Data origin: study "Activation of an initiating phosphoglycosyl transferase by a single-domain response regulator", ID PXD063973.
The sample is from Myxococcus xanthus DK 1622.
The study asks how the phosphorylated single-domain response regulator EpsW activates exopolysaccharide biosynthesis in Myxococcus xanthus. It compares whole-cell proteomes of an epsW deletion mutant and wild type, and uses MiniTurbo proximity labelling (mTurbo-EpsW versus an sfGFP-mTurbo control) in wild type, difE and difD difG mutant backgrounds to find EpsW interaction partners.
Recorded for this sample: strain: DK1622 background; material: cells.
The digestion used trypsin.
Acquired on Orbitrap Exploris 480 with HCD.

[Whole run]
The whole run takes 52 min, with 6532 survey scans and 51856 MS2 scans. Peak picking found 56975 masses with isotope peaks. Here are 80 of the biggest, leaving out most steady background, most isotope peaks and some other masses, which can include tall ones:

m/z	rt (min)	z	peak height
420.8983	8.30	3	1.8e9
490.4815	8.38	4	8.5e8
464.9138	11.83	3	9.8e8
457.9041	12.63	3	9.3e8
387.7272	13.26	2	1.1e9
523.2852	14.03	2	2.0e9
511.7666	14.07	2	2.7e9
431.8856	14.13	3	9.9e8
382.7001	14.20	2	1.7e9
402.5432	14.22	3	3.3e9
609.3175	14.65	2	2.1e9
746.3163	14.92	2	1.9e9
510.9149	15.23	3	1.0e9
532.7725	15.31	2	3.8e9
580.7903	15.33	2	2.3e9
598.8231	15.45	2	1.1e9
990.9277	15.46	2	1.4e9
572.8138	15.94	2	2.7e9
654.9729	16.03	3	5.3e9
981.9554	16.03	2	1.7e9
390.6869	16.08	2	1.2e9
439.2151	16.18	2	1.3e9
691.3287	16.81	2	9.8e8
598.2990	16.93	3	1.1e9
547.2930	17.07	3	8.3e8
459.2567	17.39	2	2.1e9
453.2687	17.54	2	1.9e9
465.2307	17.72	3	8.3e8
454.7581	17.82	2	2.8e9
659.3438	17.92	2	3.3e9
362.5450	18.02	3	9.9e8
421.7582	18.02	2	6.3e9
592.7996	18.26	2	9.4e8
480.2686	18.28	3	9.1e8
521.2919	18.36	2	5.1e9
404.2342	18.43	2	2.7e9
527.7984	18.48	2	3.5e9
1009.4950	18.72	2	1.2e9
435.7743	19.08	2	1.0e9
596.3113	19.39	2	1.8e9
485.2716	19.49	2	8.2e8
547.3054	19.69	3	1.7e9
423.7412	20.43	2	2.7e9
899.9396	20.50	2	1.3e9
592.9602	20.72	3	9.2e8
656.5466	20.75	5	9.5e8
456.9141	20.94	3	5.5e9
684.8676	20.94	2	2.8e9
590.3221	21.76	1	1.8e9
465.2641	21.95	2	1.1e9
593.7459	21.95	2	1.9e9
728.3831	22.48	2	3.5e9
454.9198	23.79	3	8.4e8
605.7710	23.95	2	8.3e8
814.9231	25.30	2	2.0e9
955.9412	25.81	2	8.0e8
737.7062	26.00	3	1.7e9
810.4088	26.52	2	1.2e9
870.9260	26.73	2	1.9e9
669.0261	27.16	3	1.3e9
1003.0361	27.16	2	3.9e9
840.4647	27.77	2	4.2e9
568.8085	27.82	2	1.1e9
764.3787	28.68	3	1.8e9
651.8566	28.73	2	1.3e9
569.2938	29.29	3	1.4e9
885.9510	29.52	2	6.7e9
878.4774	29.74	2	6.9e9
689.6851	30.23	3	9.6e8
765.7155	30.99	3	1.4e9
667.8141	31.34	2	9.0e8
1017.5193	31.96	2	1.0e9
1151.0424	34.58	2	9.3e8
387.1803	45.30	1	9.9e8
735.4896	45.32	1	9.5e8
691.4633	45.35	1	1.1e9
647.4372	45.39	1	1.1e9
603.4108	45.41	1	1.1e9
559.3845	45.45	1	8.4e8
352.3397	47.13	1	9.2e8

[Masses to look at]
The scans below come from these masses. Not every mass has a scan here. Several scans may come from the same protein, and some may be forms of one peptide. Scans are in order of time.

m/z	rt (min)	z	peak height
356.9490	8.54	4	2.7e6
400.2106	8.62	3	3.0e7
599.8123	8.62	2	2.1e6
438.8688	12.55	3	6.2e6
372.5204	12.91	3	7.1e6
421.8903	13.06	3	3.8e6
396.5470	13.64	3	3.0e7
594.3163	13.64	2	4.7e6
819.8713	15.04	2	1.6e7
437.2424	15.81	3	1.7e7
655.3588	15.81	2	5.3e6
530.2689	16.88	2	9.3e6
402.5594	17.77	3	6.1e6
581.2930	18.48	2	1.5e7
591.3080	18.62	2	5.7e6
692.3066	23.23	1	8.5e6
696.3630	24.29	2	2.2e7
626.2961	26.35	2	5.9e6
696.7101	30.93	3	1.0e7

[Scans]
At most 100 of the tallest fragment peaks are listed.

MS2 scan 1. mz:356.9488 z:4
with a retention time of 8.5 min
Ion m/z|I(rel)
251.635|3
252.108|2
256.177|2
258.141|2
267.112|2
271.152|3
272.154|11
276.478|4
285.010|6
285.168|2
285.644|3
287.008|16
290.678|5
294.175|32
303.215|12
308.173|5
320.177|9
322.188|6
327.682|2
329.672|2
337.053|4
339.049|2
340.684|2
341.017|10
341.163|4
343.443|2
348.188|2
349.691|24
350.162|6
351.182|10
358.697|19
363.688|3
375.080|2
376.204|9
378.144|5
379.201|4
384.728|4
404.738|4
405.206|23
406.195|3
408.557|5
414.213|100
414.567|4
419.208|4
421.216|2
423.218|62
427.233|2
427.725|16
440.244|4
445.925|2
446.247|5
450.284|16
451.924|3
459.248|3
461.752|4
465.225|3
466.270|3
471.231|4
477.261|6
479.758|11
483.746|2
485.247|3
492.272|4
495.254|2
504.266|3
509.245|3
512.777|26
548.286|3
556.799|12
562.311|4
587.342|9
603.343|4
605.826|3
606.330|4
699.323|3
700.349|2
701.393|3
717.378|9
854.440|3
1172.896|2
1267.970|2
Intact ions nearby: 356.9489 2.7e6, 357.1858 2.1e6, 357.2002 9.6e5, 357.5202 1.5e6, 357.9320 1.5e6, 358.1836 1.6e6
Top candidate: TLSVAVHNHYKR - fairly confident, 90%
Protein: ATP-dependent Clp protease ATP-binding subunit ClpX (clpX, Q9X5N1)
Assignments: 303.215 -> y2, 419.208 -> y6-NH3 2+, 427.725 -> y6 2+, 477.261 -> y7 2+, 504.266 -> y8-NH3 2+, 512.777 -> y8 2+, 562.311 -> y9 2+, 603.343 -> y4, 605.826 -> y10 2+, 700.349 -> y5-NH3, 717.378 -> y5, 854.440 -> y6

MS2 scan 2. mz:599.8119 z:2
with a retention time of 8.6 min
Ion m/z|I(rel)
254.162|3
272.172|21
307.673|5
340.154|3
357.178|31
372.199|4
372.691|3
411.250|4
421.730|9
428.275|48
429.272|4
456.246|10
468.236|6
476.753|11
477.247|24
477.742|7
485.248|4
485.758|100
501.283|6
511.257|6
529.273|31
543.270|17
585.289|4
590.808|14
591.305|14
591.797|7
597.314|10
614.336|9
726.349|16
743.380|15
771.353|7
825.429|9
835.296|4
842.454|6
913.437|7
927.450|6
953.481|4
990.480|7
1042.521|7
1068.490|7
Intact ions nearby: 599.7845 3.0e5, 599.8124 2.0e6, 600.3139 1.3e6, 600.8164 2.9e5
Top candidate: LDQVEADRPR - confident, 99%
Protein: FHA domain/tetratricopeptide repeat protein (MXAN_5591, Q1D0U3)
Assignments: 254.162 -> y2-H2O, 272.172 -> y2, 307.673 -> y5 2+, 340.154 -> b3-NH3, 357.178 -> b3, 372.199 -> y6 2+, 411.250 -> y3-NH3, 421.730 -> y7 2+, 428.275 -> y3, 456.246 -> b4, 476.753 -> y8-H2O 2+, 477.247 -> y8-NH3 2+, 485.758 -> y8 2+, 543.270 -> y9 2+, 585.289 -> b5, 590.808 -> prec-H2O 2+, 591.305 -> prec-NH3 2+, 597.314 -> y5-NH3, 614.336 -> y5, 726.349 -> y6-NH3, 743.380 -> y6, 771.353 -> b7, 825.429 -> y7-NH3, 842.454 -> y7, 927.450 -> b8, 953.481 -> y8-NH3

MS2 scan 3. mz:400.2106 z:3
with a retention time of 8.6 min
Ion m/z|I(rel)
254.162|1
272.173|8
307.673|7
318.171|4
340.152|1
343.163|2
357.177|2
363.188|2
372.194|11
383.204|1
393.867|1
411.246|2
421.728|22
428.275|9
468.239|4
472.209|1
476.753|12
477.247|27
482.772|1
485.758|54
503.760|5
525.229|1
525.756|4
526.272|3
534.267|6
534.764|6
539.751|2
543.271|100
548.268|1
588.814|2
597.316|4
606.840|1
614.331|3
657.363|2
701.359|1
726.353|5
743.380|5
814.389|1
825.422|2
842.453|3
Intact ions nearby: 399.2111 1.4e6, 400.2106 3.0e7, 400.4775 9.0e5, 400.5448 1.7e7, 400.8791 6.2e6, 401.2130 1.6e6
Same neutral mass as scan 2, at another charge and at about the same time. The peaks in common include that scan's y3, y5 2+, y6, y6 2+, y7, y7 2+, y8 2+ and y9 2+.
Top candidate: LDQVEADRPR - confident, 99%
Protein: FHA domain/tetratricopeptide repeat protein (MXAN_5591, Q1D0U3)
Assignments: 254.162 -> y2-H2O, 272.173 -> y2, 307.673 -> y5 2+, 340.152 -> b3-NH3, 343.163 -> internal DQV, 357.177 -> b3, 363.188 -> y6-H2O 2+, 372.194 -> y6 2+, 411.246 -> y3-NH3, 421.728 -> y7 2+, 428.275 -> y3, 476.753 -> y8-H2O 2+, 477.247 -> y8-NH3 2+, 485.758 -> y8 2+, 526.272 -> y4-NH3, 534.267 -> y9-H2O 2+, 534.764 -> y9-NH3 2+, 543.271 -> y9 2+, 597.316 -> y5-NH3, 726.353 -> y6-NH3, 743.380 -> y6, 825.422 -> y7-NH3, 842.453 -> y7

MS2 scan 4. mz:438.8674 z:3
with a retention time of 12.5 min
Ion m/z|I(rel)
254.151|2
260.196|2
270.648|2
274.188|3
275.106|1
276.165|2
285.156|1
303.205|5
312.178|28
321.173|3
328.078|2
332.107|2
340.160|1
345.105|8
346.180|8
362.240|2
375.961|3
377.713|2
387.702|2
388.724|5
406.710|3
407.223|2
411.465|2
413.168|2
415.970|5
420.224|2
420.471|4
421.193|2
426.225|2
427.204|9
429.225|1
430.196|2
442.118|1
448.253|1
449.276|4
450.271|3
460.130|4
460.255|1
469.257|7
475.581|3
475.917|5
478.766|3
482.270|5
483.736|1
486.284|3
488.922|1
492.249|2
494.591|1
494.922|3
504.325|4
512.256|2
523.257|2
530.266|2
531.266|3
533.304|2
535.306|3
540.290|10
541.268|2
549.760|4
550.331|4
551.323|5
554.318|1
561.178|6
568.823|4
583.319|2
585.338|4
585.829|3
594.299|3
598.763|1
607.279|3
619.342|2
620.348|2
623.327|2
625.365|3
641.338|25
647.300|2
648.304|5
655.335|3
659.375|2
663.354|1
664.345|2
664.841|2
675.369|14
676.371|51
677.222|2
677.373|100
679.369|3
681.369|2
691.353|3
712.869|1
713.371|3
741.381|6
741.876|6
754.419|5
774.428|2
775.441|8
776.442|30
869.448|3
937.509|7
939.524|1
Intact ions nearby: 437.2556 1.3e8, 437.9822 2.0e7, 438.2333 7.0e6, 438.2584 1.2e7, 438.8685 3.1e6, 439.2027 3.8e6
Top candidate: TDDNDITLDHR - confident, 99%
Protein: FHA domain/tetratricopeptide repeat protein (MXAN_5591, Q1D0U3)
Assignments: 270.648 -> y4 2+, 312.178 -> y2, 321.173 -> y5 2+, 332.107 -> b3, 345.105 -> internal DDN, 377.713 -> y6 2+, 426.225 -> y7-H2O 2+, 427.204 -> y3, 460.130 -> internal DDND, 483.736 -> y8-NH3 2+, 492.249 -> y8 2+, 523.257 -> y4-NH3, 540.290 -> y4, 549.760 -> y9 2+, 561.178 -> b5, 598.763 -> y10-NH3 2+, 607.279 -> y10 2+, 623.327 -> y5-H2O, 641.338 -> y5, 754.419 -> y6, 869.448 -> y7

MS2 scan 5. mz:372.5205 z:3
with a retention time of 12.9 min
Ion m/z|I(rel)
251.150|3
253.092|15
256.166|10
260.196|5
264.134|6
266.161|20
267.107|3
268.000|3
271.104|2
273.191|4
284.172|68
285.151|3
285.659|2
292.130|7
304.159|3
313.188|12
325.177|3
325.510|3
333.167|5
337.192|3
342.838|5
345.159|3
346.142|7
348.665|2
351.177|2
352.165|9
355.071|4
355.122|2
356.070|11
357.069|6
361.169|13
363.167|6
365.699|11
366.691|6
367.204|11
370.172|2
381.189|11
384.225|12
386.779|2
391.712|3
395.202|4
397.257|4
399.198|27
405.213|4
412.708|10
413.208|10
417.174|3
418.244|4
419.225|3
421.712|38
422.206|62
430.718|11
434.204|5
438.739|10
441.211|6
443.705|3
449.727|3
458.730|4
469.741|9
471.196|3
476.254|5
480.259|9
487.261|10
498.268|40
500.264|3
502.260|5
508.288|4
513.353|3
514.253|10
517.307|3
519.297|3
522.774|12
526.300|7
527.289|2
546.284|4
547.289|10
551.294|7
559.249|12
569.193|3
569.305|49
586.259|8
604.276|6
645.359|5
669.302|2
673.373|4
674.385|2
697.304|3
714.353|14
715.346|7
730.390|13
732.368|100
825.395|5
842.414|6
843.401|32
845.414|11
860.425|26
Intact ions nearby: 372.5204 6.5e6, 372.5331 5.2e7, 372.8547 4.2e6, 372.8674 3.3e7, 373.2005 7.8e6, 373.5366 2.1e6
Top candidate: AQADGFEHIK - fairly confident, 90%
Protein: FHA domain/tetratricopeptide repeat protein (MXAN_5591, Q1D0U3)
Assignments: 260.196 -> y2, 337.192 -> y5 2+, 365.699 -> y6 2+, 397.257 -> y3, 449.727 -> y8-H2O 2+, 458.730 -> y8 2+, 508.288 -> y4-H2O, 514.253 -> y9-NH3 2+, 526.300 -> y4, 673.373 -> y5, 730.390 -> y6, 845.414 -> y7
Likely interfering peptide: AAIQYAVDHK/3 at m/z 372.53, with 256.166 -> b3, 284.172 -> y2, 384.225 -> b4, 399.198 -> y3, 498.268 -> y4, 547.289 -> b5, 569.305 -> y5, 732.368 -> y6, 860.425 -> y7

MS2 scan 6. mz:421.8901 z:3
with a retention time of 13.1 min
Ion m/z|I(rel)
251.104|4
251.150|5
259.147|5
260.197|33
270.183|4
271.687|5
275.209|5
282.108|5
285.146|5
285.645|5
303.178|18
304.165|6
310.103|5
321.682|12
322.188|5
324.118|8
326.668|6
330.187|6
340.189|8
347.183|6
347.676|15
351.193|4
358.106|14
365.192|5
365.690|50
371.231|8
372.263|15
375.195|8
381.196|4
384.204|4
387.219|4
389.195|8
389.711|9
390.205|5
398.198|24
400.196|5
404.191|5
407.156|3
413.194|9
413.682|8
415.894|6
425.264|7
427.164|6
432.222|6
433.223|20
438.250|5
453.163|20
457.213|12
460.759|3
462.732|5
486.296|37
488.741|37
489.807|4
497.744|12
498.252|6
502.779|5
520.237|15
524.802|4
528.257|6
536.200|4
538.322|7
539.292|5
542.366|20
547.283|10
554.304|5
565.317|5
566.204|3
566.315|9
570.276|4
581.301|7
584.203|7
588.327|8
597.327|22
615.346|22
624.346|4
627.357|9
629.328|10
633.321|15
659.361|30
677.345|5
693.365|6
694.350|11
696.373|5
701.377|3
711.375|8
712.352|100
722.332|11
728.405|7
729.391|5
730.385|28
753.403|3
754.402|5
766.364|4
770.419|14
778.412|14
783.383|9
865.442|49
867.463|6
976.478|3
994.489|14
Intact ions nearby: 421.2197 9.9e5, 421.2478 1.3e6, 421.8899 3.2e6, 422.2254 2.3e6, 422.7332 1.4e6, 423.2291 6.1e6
Top candidate: GLVESYENPKK - confident, 99%
Protein: FHA domain/tetratricopeptide repeat protein (MXAN_5591, Q1D0U3)
Assignments: 270.183 -> b3, 275.209 -> y2, 365.192 -> y9 3+, 372.263 -> y3, 381.196 -> y6-NH3 2+, 389.711 -> y6 2+, 407.156 -> internal YEN, 415.894 -> prec-H2O 3+, 433.223 -> y7 2+, 486.296 -> y4, 488.741 -> y8-H2O 2+, 497.744 -> y8 2+, 547.283 -> y9 2+, 597.327 -> y5-H2O, 615.346 -> y5, 778.412 -> y6, 865.442 -> y7, 976.478 -> y8-H2O, 994.489 -> y8

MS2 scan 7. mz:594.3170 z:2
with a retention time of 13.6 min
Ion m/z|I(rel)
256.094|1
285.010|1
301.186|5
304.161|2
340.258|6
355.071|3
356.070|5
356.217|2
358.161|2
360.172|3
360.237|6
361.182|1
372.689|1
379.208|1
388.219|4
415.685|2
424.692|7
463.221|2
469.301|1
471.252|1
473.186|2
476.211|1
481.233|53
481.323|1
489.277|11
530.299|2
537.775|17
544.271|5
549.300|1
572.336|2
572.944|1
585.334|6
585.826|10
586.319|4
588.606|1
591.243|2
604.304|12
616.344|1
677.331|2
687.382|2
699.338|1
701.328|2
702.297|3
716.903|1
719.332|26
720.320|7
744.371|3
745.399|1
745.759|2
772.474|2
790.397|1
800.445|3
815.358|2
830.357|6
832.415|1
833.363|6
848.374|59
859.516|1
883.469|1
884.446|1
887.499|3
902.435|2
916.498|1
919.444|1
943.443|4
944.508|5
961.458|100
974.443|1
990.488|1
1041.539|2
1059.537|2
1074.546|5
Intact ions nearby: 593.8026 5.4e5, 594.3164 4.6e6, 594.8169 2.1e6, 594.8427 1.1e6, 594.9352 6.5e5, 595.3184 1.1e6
Top candidate: LIIEDDEGRK - confident, 99%
Protein: FHA domain/tetratricopeptide repeat protein (MXAN_5591, Q1D0U3)
Assignments: 340.258 -> b3, 356.217 -> internal IIE, 358.161 -> internal IED, 360.172 -> y6 2+, 360.237 -> y3, 415.685 -> y7-H2O 2+, 424.692 -> y7 2+, 469.301 -> b4, 473.186 -> internal IEDD, 481.233 -> y8 2+, 489.277 -> y4, 537.775 -> y9 2+, 604.304 -> y5, 701.328 -> y6-H2O, 719.332 -> y6, 830.357 -> y7-H2O, 848.374 -> y7, 943.443 -> y8-H2O, 961.458 -> y8, 1074.546 -> y9
Likely interfering peptide: RTGSTLALSGPK/2 at m/z 594.34, with 301.186 -> y3, 388.219 -> y4, 572.336 -> y6, 616.344 -> b6, 687.382 -> b7, 887.499 -> b9

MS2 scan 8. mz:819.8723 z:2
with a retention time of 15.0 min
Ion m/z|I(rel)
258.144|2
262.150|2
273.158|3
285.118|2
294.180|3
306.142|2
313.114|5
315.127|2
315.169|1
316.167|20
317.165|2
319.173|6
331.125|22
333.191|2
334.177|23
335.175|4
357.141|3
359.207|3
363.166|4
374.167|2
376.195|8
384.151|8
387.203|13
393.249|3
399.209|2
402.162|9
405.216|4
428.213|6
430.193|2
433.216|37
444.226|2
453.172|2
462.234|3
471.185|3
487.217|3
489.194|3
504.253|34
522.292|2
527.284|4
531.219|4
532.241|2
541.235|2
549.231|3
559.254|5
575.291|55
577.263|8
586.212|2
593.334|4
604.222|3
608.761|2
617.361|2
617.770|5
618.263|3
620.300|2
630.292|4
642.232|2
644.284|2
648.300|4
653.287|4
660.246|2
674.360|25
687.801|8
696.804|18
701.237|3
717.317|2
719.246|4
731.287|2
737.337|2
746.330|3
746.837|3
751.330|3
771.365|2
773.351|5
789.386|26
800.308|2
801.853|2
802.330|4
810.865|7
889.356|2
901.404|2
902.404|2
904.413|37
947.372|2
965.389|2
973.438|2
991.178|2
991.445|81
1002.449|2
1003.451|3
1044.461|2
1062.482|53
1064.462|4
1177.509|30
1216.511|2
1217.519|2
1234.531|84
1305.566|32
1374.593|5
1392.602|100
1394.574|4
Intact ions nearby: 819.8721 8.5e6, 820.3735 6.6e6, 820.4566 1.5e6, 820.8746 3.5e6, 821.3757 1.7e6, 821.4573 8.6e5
Top candidate: FVSAGDASDDVAAGGGSR - confident, 99%
Protein: FHA domain/tetratricopeptide repeat protein (MXAN_5591, Q1D0U3)
Assignments: 258.144 -> internal VSA, 262.150 -> y2, 315.169 -> internal VSAG, 316.167 -> b3-H2O, 319.173 -> y3, 331.125 -> internal SAGD, 334.177 -> b3, 376.195 -> y4, 387.203 -> b4-H2O, 405.216 -> b4, 433.216 -> y5, 444.226 -> b5-H2O, 462.234 -> b5, 504.253 -> y6, 559.254 -> b6-H2O, 575.291 -> y7, 577.263 -> b6, 608.761 -> y14-H2O 2+, 617.770 -> y14 2+, 620.300 -> a7, 630.292 -> b7-H2O, 644.284 -> y15-H2O 2+, 648.300 -> b7, 653.287 -> y15 2+, 674.360 -> y8, 687.801 -> y16-H2O 2+, 696.804 -> y16 2+, 717.317 -> b8-H2O, 737.337 -> y17-H2O 2+, 789.386 -> y9, 810.865 -> prec-H2O 2+, 904.413 -> y10, 947.372 -> b10-H2O, 965.389 -> b10, 973.438 -> y11-H2O, 991.445 -> y11, 1062.482 -> y12, 1064.462 -> b11, 1177.509 -> y13, 1216.511 -> y14-H2O, 1217.519 -> y14-H2O 13C, 1234.531 -> y14, 1305.566 -> y15, 1374.593 -> y16-H2O, 1392.602 -> y16

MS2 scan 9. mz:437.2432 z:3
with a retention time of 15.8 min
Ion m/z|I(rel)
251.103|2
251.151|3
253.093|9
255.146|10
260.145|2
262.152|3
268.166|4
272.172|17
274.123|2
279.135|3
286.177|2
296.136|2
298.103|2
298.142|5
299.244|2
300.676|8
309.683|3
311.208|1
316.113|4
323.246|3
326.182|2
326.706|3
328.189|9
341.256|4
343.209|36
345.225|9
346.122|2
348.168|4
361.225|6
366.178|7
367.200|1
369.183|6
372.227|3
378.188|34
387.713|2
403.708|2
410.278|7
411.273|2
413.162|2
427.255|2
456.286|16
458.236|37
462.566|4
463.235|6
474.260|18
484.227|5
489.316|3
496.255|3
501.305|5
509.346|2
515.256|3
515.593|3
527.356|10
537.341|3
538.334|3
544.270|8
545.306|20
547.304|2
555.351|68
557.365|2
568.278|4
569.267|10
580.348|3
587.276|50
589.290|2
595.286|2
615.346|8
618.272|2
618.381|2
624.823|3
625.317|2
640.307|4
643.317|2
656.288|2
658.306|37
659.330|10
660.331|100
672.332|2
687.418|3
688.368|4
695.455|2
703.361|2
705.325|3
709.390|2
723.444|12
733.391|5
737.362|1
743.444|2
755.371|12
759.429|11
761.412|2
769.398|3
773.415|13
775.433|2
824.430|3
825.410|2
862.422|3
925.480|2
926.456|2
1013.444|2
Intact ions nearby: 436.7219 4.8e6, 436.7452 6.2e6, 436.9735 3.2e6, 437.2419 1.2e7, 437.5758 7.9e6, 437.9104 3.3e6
Top candidate: KVLDVPAEDAPR - confident, 99%
Protein: FHA domain/tetratricopeptide repeat protein (MXAN_5591, Q1D0U3)
Assignments: 255.146 -> y2-NH3, 268.166 -> internal VPA, 272.172 -> y2, 298.103 -> internal AED-H2O, 298.142 -> internal PAE, 316.113 -> internal AED, 323.246 -> b3-H2O, 326.182 -> y3-NH3, 326.706 -> b6 2+, 328.189 -> internal VLD, 341.256 -> b3, 343.209 -> y3, 369.183 -> y7-H2O 2+, 378.188 -> y7 2+, 427.255 -> internal VLDV, 456.286 -> b4, 458.236 -> y4, 527.356 -> a5, 537.341 -> b5-H2O, 555.351 -> b5, 569.267 -> y5-H2O, 587.276 -> y5, 640.307 -> y6-H2O, 723.444 -> b7, 737.362 -> y7-H2O, 755.371 -> y7

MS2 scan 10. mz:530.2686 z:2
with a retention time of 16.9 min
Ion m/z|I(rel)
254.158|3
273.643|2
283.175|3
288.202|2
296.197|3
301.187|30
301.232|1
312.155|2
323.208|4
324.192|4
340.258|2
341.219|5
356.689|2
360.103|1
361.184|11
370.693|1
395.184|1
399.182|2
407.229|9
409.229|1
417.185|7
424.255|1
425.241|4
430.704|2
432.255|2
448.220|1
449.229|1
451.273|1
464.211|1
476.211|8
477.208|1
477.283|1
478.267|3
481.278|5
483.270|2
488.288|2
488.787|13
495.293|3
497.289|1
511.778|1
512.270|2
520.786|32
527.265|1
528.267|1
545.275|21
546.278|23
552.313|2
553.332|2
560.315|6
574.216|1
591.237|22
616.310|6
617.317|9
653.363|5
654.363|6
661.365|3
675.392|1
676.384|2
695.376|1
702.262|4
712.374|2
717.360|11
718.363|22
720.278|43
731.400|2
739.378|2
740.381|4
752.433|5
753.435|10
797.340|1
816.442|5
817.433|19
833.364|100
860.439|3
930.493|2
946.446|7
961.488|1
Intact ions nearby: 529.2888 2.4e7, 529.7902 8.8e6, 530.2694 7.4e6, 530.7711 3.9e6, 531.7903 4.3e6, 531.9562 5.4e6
Relative to scan 7, the neutral mass is about 128.10 Da lighter. The peaks in common include scan 7's b3. Shifted by that mass: that scan's y4 to 361.184 (y3 here), y5 to 476.211 (y4 here), y6 to 591.237 (y5 here), y7 to 720.278 (y6 here), y8 to 833.364 (y7 here).
Top candidate: LIIEDDEGR - confident, 99%
Protein: FHA domain/tetratricopeptide repeat protein (MXAN_5591, Q1D0U3)
Assignments: 340.258 -> b3, 360.103 -> internal EDD, 361.184 -> y3, 417.185 -> y7 2+, 476.211 -> y4, 574.216 -> y5-NH3, 591.237 -> y5, 702.262 -> y6-H2O, 720.278 -> y6, 833.364 -> y7, 946.446 -> y8
Likely interfering peptide: QLVTAPM(+15.99)PGK/2 at m/z 529.29, with 301.187 -> y3, 341.219 -> b3, 448.220 -> y4, 545.275 -> y5, 616.310 -> y6, 717.360 -> y7

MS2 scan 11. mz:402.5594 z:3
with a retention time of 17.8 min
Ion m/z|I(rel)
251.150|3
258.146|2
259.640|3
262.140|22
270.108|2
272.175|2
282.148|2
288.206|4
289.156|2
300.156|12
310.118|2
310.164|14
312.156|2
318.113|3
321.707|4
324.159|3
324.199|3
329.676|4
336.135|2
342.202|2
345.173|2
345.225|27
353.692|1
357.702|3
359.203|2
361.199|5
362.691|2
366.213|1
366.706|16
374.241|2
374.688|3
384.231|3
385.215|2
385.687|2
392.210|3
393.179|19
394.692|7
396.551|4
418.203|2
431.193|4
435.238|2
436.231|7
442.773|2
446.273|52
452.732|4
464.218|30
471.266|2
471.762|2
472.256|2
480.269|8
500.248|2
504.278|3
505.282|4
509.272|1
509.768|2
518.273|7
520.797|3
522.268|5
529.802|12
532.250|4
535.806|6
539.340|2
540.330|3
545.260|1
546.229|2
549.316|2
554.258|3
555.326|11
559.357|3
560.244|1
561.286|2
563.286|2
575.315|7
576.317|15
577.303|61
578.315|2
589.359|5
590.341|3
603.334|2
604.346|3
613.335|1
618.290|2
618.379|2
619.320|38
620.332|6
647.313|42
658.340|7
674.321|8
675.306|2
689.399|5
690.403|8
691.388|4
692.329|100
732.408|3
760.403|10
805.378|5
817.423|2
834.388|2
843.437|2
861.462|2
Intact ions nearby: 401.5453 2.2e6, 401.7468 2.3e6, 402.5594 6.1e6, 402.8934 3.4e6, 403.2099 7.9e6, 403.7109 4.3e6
Top candidate: FVRDEITIGR - confident, 99%
Protein: FHA domain/tetratricopeptide repeat protein (MXAN_5591, Q1D0U3)
Assignments: 259.640 -> b4 2+, 324.159 -> b5 2+, 345.225 -> y3, 446.273 -> y4, 471.266 -> y8-H2O 2+, 480.269 -> y8 2+, 500.248 -> internal VRDE, 518.273 -> b4, 520.797 -> y9-H2O 2+, 529.802 -> y9 2+, 559.357 -> y5, 603.334 -> prec 2+, 619.320 -> a5, 647.313 -> b5, 732.408 -> a6, 760.403 -> b6, 843.437 -> b7-H2O

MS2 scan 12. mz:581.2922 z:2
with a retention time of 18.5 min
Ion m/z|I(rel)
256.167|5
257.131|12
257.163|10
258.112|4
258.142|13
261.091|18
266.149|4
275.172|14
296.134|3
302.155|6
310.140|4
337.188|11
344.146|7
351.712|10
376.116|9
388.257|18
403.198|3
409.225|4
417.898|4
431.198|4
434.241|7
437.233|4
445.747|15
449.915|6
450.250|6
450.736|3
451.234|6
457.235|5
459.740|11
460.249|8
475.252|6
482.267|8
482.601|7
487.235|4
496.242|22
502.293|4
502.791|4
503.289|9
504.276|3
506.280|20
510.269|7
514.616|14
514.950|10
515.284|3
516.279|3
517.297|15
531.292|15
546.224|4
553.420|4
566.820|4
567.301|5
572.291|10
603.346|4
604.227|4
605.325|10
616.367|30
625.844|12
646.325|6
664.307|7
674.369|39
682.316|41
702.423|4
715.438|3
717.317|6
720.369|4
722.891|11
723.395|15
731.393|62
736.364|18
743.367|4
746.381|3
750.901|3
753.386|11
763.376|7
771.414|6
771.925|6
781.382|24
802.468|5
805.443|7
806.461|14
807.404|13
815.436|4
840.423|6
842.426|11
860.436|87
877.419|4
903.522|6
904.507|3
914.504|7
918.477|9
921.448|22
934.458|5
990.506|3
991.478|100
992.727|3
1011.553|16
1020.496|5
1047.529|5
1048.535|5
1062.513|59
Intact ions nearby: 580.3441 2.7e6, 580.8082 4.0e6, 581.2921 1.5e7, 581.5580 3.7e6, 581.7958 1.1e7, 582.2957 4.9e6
Top candidate: VAMEDVELQK - confident, 99%
Protein: ATP-dependent Clp protease ATP-binding subunit ClpX (clpX, Q9X5N1)
Assignments: 257.163 -> y2-H2O, 258.142 -> y2-NH3, 275.172 -> y2, 302.155 -> b3, 344.146 -> internal EDV, 376.116 -> internal MED, 388.257 -> y3, 431.198 -> b4, 487.235 -> y8-H2O 2+, 496.242 -> y8 2+, 517.297 -> y4, 546.224 -> b5, 572.291 -> prec-H2O 2+, 616.367 -> y5, 731.393 -> y6, 842.426 -> y7-H2O, 860.436 -> y7, 991.478 -> y8, 1062.513 -> y9
Likely interfering peptide: HASLTGDVPPPPAAPPDVKAEQK/4 at m/z 581.31, with 296.134 -> b3, 475.252 -> y4, 510.269 -> b5, 603.346 -> y5, 682.316 -> b7, 781.382 -> b8, 1011.553 -> y9

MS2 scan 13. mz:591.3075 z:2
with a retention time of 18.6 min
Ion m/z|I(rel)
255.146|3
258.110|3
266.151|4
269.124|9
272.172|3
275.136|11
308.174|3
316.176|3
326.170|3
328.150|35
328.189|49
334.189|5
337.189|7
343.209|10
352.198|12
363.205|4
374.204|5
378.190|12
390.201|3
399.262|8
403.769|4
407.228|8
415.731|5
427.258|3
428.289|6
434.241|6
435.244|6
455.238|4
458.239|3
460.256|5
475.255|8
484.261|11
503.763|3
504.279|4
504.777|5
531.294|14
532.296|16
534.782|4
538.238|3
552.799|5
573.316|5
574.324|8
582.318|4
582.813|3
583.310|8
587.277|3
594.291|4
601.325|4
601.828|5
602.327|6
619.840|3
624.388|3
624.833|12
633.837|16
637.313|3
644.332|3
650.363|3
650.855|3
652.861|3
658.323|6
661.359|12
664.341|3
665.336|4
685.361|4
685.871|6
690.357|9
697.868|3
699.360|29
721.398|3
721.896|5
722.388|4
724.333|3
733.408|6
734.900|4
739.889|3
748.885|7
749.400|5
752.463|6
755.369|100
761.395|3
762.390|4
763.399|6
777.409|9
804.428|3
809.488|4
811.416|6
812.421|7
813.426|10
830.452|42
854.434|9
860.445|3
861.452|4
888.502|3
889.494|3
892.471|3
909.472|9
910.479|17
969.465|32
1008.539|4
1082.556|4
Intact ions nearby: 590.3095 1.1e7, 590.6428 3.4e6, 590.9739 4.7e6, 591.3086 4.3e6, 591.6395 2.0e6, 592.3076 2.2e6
Relative to scan 9, the neutral mass is about 128.11 Da lighter. The peaks in common include that scan's y2, y3, y4, y5, y7 and y7 2+.
Top candidate: VLDVPAEDAPR - fairly confident, 90%
Protein: FHA domain/tetratricopeptide repeat protein (MXAN_5591, Q1D0U3)
Assignments: 255.146 -> y2-NH3, 272.172 -> y2, 328.189 -> b3, 343.209 -> y3, 378.190 -> y7 2+, 399.262 -> a4, 427.258 -> b4, 458.239 -> y4, 587.277 -> y5, 658.323 -> y6, 755.369 -> y7, 854.434 -> y8, 969.465 -> y9, 1082.556 -> y10

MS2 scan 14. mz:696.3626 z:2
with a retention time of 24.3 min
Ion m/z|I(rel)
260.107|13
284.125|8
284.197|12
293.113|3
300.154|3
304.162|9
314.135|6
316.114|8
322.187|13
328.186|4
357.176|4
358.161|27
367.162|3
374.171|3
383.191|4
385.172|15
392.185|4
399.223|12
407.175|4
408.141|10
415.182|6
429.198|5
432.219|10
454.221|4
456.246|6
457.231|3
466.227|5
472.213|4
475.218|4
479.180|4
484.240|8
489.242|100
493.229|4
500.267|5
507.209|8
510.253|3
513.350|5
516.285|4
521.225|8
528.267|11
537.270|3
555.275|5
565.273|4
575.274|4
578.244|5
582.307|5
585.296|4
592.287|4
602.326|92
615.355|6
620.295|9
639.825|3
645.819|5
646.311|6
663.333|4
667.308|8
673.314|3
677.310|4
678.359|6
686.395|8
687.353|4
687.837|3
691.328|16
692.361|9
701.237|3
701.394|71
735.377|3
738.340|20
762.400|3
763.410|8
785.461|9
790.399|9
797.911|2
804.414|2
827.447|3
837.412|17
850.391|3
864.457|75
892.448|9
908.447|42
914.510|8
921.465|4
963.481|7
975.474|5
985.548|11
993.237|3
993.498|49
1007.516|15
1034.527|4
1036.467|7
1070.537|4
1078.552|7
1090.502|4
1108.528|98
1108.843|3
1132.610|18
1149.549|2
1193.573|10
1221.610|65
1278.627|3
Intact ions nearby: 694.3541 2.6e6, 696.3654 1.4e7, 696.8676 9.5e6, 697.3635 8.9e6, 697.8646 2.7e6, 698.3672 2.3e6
Top candidate: AVLDEYVIGQER - confident, 99%
Protein: ATP-dependent Clp protease ATP-binding subunit ClpX (clpX, Q9X5N1)
Assignments: 284.197 -> b3, 293.113 -> internal EY, 304.162 -> y2, 328.186 -> internal VLD, 358.161 -> internal LDE, 374.171 -> internal EYV-H2O, 392.185 -> internal EYV, 399.223 -> b4, 408.141 -> internal DEY, 432.219 -> y3, 457.231 -> internal VLDE, 472.213 -> y4-NH3, 489.242 -> y4, 507.209 -> internal DEYV, 510.253 -> b5-H2O, 521.225 -> internal LDEY, 528.267 -> b5, 585.296 -> y5-NH3, 602.326 -> y5, 663.333 -> a6, 673.314 -> b6-H2O, 687.353 -> prec-H2O 2+, 691.328 -> b6, 701.394 -> y6, 762.400 -> a7, 790.399 -> b7, 864.457 -> y7, 993.498 -> y8, 1108.528 -> y9, 1221.610 -> y10

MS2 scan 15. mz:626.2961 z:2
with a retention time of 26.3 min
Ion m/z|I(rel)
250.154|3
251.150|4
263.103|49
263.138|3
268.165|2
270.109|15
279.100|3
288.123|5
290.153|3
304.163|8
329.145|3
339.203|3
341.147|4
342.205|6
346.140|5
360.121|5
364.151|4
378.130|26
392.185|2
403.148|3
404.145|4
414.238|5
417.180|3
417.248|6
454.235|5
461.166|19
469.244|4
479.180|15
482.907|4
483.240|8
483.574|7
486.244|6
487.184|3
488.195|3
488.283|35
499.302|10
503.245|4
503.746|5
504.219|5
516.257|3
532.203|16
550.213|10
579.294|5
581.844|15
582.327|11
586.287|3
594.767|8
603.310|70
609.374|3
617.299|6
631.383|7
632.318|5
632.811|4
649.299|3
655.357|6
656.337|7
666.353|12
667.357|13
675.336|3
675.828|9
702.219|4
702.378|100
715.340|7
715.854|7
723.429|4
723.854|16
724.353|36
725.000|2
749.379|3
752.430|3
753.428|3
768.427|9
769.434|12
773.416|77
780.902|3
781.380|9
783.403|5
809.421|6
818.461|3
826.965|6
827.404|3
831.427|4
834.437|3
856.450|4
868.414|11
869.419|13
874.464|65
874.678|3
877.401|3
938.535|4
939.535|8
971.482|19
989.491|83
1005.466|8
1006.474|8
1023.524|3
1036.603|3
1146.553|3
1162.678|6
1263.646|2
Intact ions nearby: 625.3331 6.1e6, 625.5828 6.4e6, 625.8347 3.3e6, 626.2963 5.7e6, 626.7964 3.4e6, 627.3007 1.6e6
Top candidate: DFDTAVDALER - confident, 99%
Protein: FHA domain/tetratricopeptide repeat protein (MXAN_5591, Q1D0U3)
Assignments: 263.103 -> b2, 304.163 -> y2, 346.140 -> internal FDT-H2O, 360.121 -> b3-H2O, 364.151 -> internal FDT, 378.130 -> b3, 417.248 -> y3, 461.166 -> b4-H2O, 479.180 -> b4, 486.244 -> y9-H2O 2+, 488.283 -> y4, 532.203 -> b5-H2O, 550.213 -> b5, 586.287 -> y5-NH3, 603.310 -> y5, 702.378 -> y6, 773.416 -> y7, 856.450 -> y8-H2O, 874.464 -> y8, 971.482 -> y9-H2O, 989.491 -> y9

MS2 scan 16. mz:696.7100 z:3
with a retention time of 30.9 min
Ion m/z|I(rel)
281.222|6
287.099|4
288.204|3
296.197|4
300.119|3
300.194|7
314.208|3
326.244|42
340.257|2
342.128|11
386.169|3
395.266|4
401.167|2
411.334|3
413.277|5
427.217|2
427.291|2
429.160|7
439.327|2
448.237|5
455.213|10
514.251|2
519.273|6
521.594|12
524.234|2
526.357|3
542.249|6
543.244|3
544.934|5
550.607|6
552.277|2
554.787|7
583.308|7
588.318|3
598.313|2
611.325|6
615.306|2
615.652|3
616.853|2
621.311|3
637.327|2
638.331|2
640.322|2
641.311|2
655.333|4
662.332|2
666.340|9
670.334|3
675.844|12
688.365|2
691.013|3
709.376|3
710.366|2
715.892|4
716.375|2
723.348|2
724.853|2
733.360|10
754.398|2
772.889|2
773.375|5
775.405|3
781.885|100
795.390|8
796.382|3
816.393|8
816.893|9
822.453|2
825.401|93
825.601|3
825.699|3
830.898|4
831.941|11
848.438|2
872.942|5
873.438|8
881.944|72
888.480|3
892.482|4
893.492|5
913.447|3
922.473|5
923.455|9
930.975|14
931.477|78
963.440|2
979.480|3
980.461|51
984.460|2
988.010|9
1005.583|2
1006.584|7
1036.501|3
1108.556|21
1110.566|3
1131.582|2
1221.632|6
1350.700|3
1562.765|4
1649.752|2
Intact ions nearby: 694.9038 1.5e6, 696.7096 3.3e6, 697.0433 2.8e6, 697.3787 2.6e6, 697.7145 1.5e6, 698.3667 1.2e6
Top candidate: LLVLSPDELKGQEFAC(+57.02)IR - confident, 99%
Protein: FHA domain/tetratricopeptide repeat protein (MXAN_5591, Q1D0U3)
Assignments: 288.204 -> y2, 300.119 -> internal SPD, 300.194 -> internal VLS, 326.244 -> b3, 342.128 -> internal PDE, 411.334 -> a4, 413.277 -> internal LVLS, 429.160 -> internal SPDE, 439.327 -> b4, 448.237 -> y3, 455.213 -> internal PDEL, 519.273 -> y4, 526.357 -> b5, 554.787 -> y9 2+, 583.308 -> internal PDELK, 611.325 -> y10 2+, 666.340 -> y5, 675.844 -> y11 2+, 724.853 -> y12-NH3 2+, 733.360 -> y12 2+, 772.889 -> y13-H2O 2+, 773.375 -> y13-NH3 2+, 781.885 -> y13 2+, 795.390 -> y6, 816.393 -> y14-H2O 2+, 816.893 -> y14-NH3 2+, 825.401 -> y14 2+, 872.942 -> y15-H2O 2+, 873.438 -> y15-NH3 2+, 881.944 -> y15 2+, 922.473 -> y16-H2O 2+, 923.455 -> y7, 931.477 -> y16 2+, 963.440 -> y8-NH3, 980.461 -> y8, 988.010 -> y17 2+, 1108.556 -> y9, 1221.632 -> y10, 1350.700 -> y11, 1562.765 -> y13

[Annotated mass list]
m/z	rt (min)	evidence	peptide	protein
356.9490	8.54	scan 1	TLSVAVHNHYKR	clpX
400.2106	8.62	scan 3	LDQVEADRPR	FHA domain/tetratricopeptide repeat protein (Q1D0U3)
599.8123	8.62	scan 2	LDQVEADRPR	FHA domain/tetratricopeptide repeat protein (Q1D0U3)
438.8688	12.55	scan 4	TDDNDITLDHR	FHA domain/tetratricopeptide repeat protein (Q1D0U3)
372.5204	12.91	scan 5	AQADGFEHIK	FHA domain/tetratricopeptide repeat protein (Q1D0U3)
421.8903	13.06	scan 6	GLVESYENPKK	FHA domain/tetratricopeptide repeat protein (Q1D0U3)
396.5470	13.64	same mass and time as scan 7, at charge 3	LIIEDDEGRK	FHA domain/tetratricopeptide repeat protein (Q1D0U3)
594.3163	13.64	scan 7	LIIEDDEGRK	FHA domain/tetratricopeptide repeat protein (Q1D0U3)
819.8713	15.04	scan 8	FVSAGDASDDVAAGGGSR	FHA domain/tetratricopeptide repeat protein (Q1D0U3)
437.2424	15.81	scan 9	KVLDVPAEDAPR	FHA domain/tetratricopeptide repeat protein (Q1D0U3)
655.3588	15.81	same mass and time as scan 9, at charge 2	KVLDVPAEDAPR	FHA domain/tetratricopeptide repeat protein (Q1D0U3)
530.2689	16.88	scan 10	LIIEDDEGR	FHA domain/tetratricopeptide repeat protein (Q1D0U3)
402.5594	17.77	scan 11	FVRDEITIGR	FHA domain/tetratricopeptide repeat protein (Q1D0U3)
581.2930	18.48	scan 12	VAMEDVELQK	clpX
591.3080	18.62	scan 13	VLDVPAEDAPR	FHA domain/tetratricopeptide repeat protein (Q1D0U3)
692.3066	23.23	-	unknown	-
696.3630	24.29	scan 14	AVLDEYVIGQER	clpX
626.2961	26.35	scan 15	DFDTAVDALER	FHA domain/tetratricopeptide repeat protein (Q1D0U3)
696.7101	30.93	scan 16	LLVLSPDELKGQEFAC(+57.02)IR	FHA domain/tetratricopeptide repeat protein (Q1D0U3)

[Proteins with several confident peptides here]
- Scans 1, 12 and 14: 3 peptides of ATP-dependent Clp protease ATP-binding subunit ClpX (clpX, Q9X5N1). These scans cover residues 73-84, 88-99 and 104-113 of its 427 residues.
- Scans 2, 3, 4, 5, 6, 7, 8, 9, 10, 11, 13, 15 and 16: 12 peptides of FHA domain/tetratricopeptide repeat protein (MXAN_5591, Q1D0U3). These scans cover residues 4-13, 18-27, 153-192, 200-210, 265-282, 382-392, 492-501 and 564-574 of its 574 residues.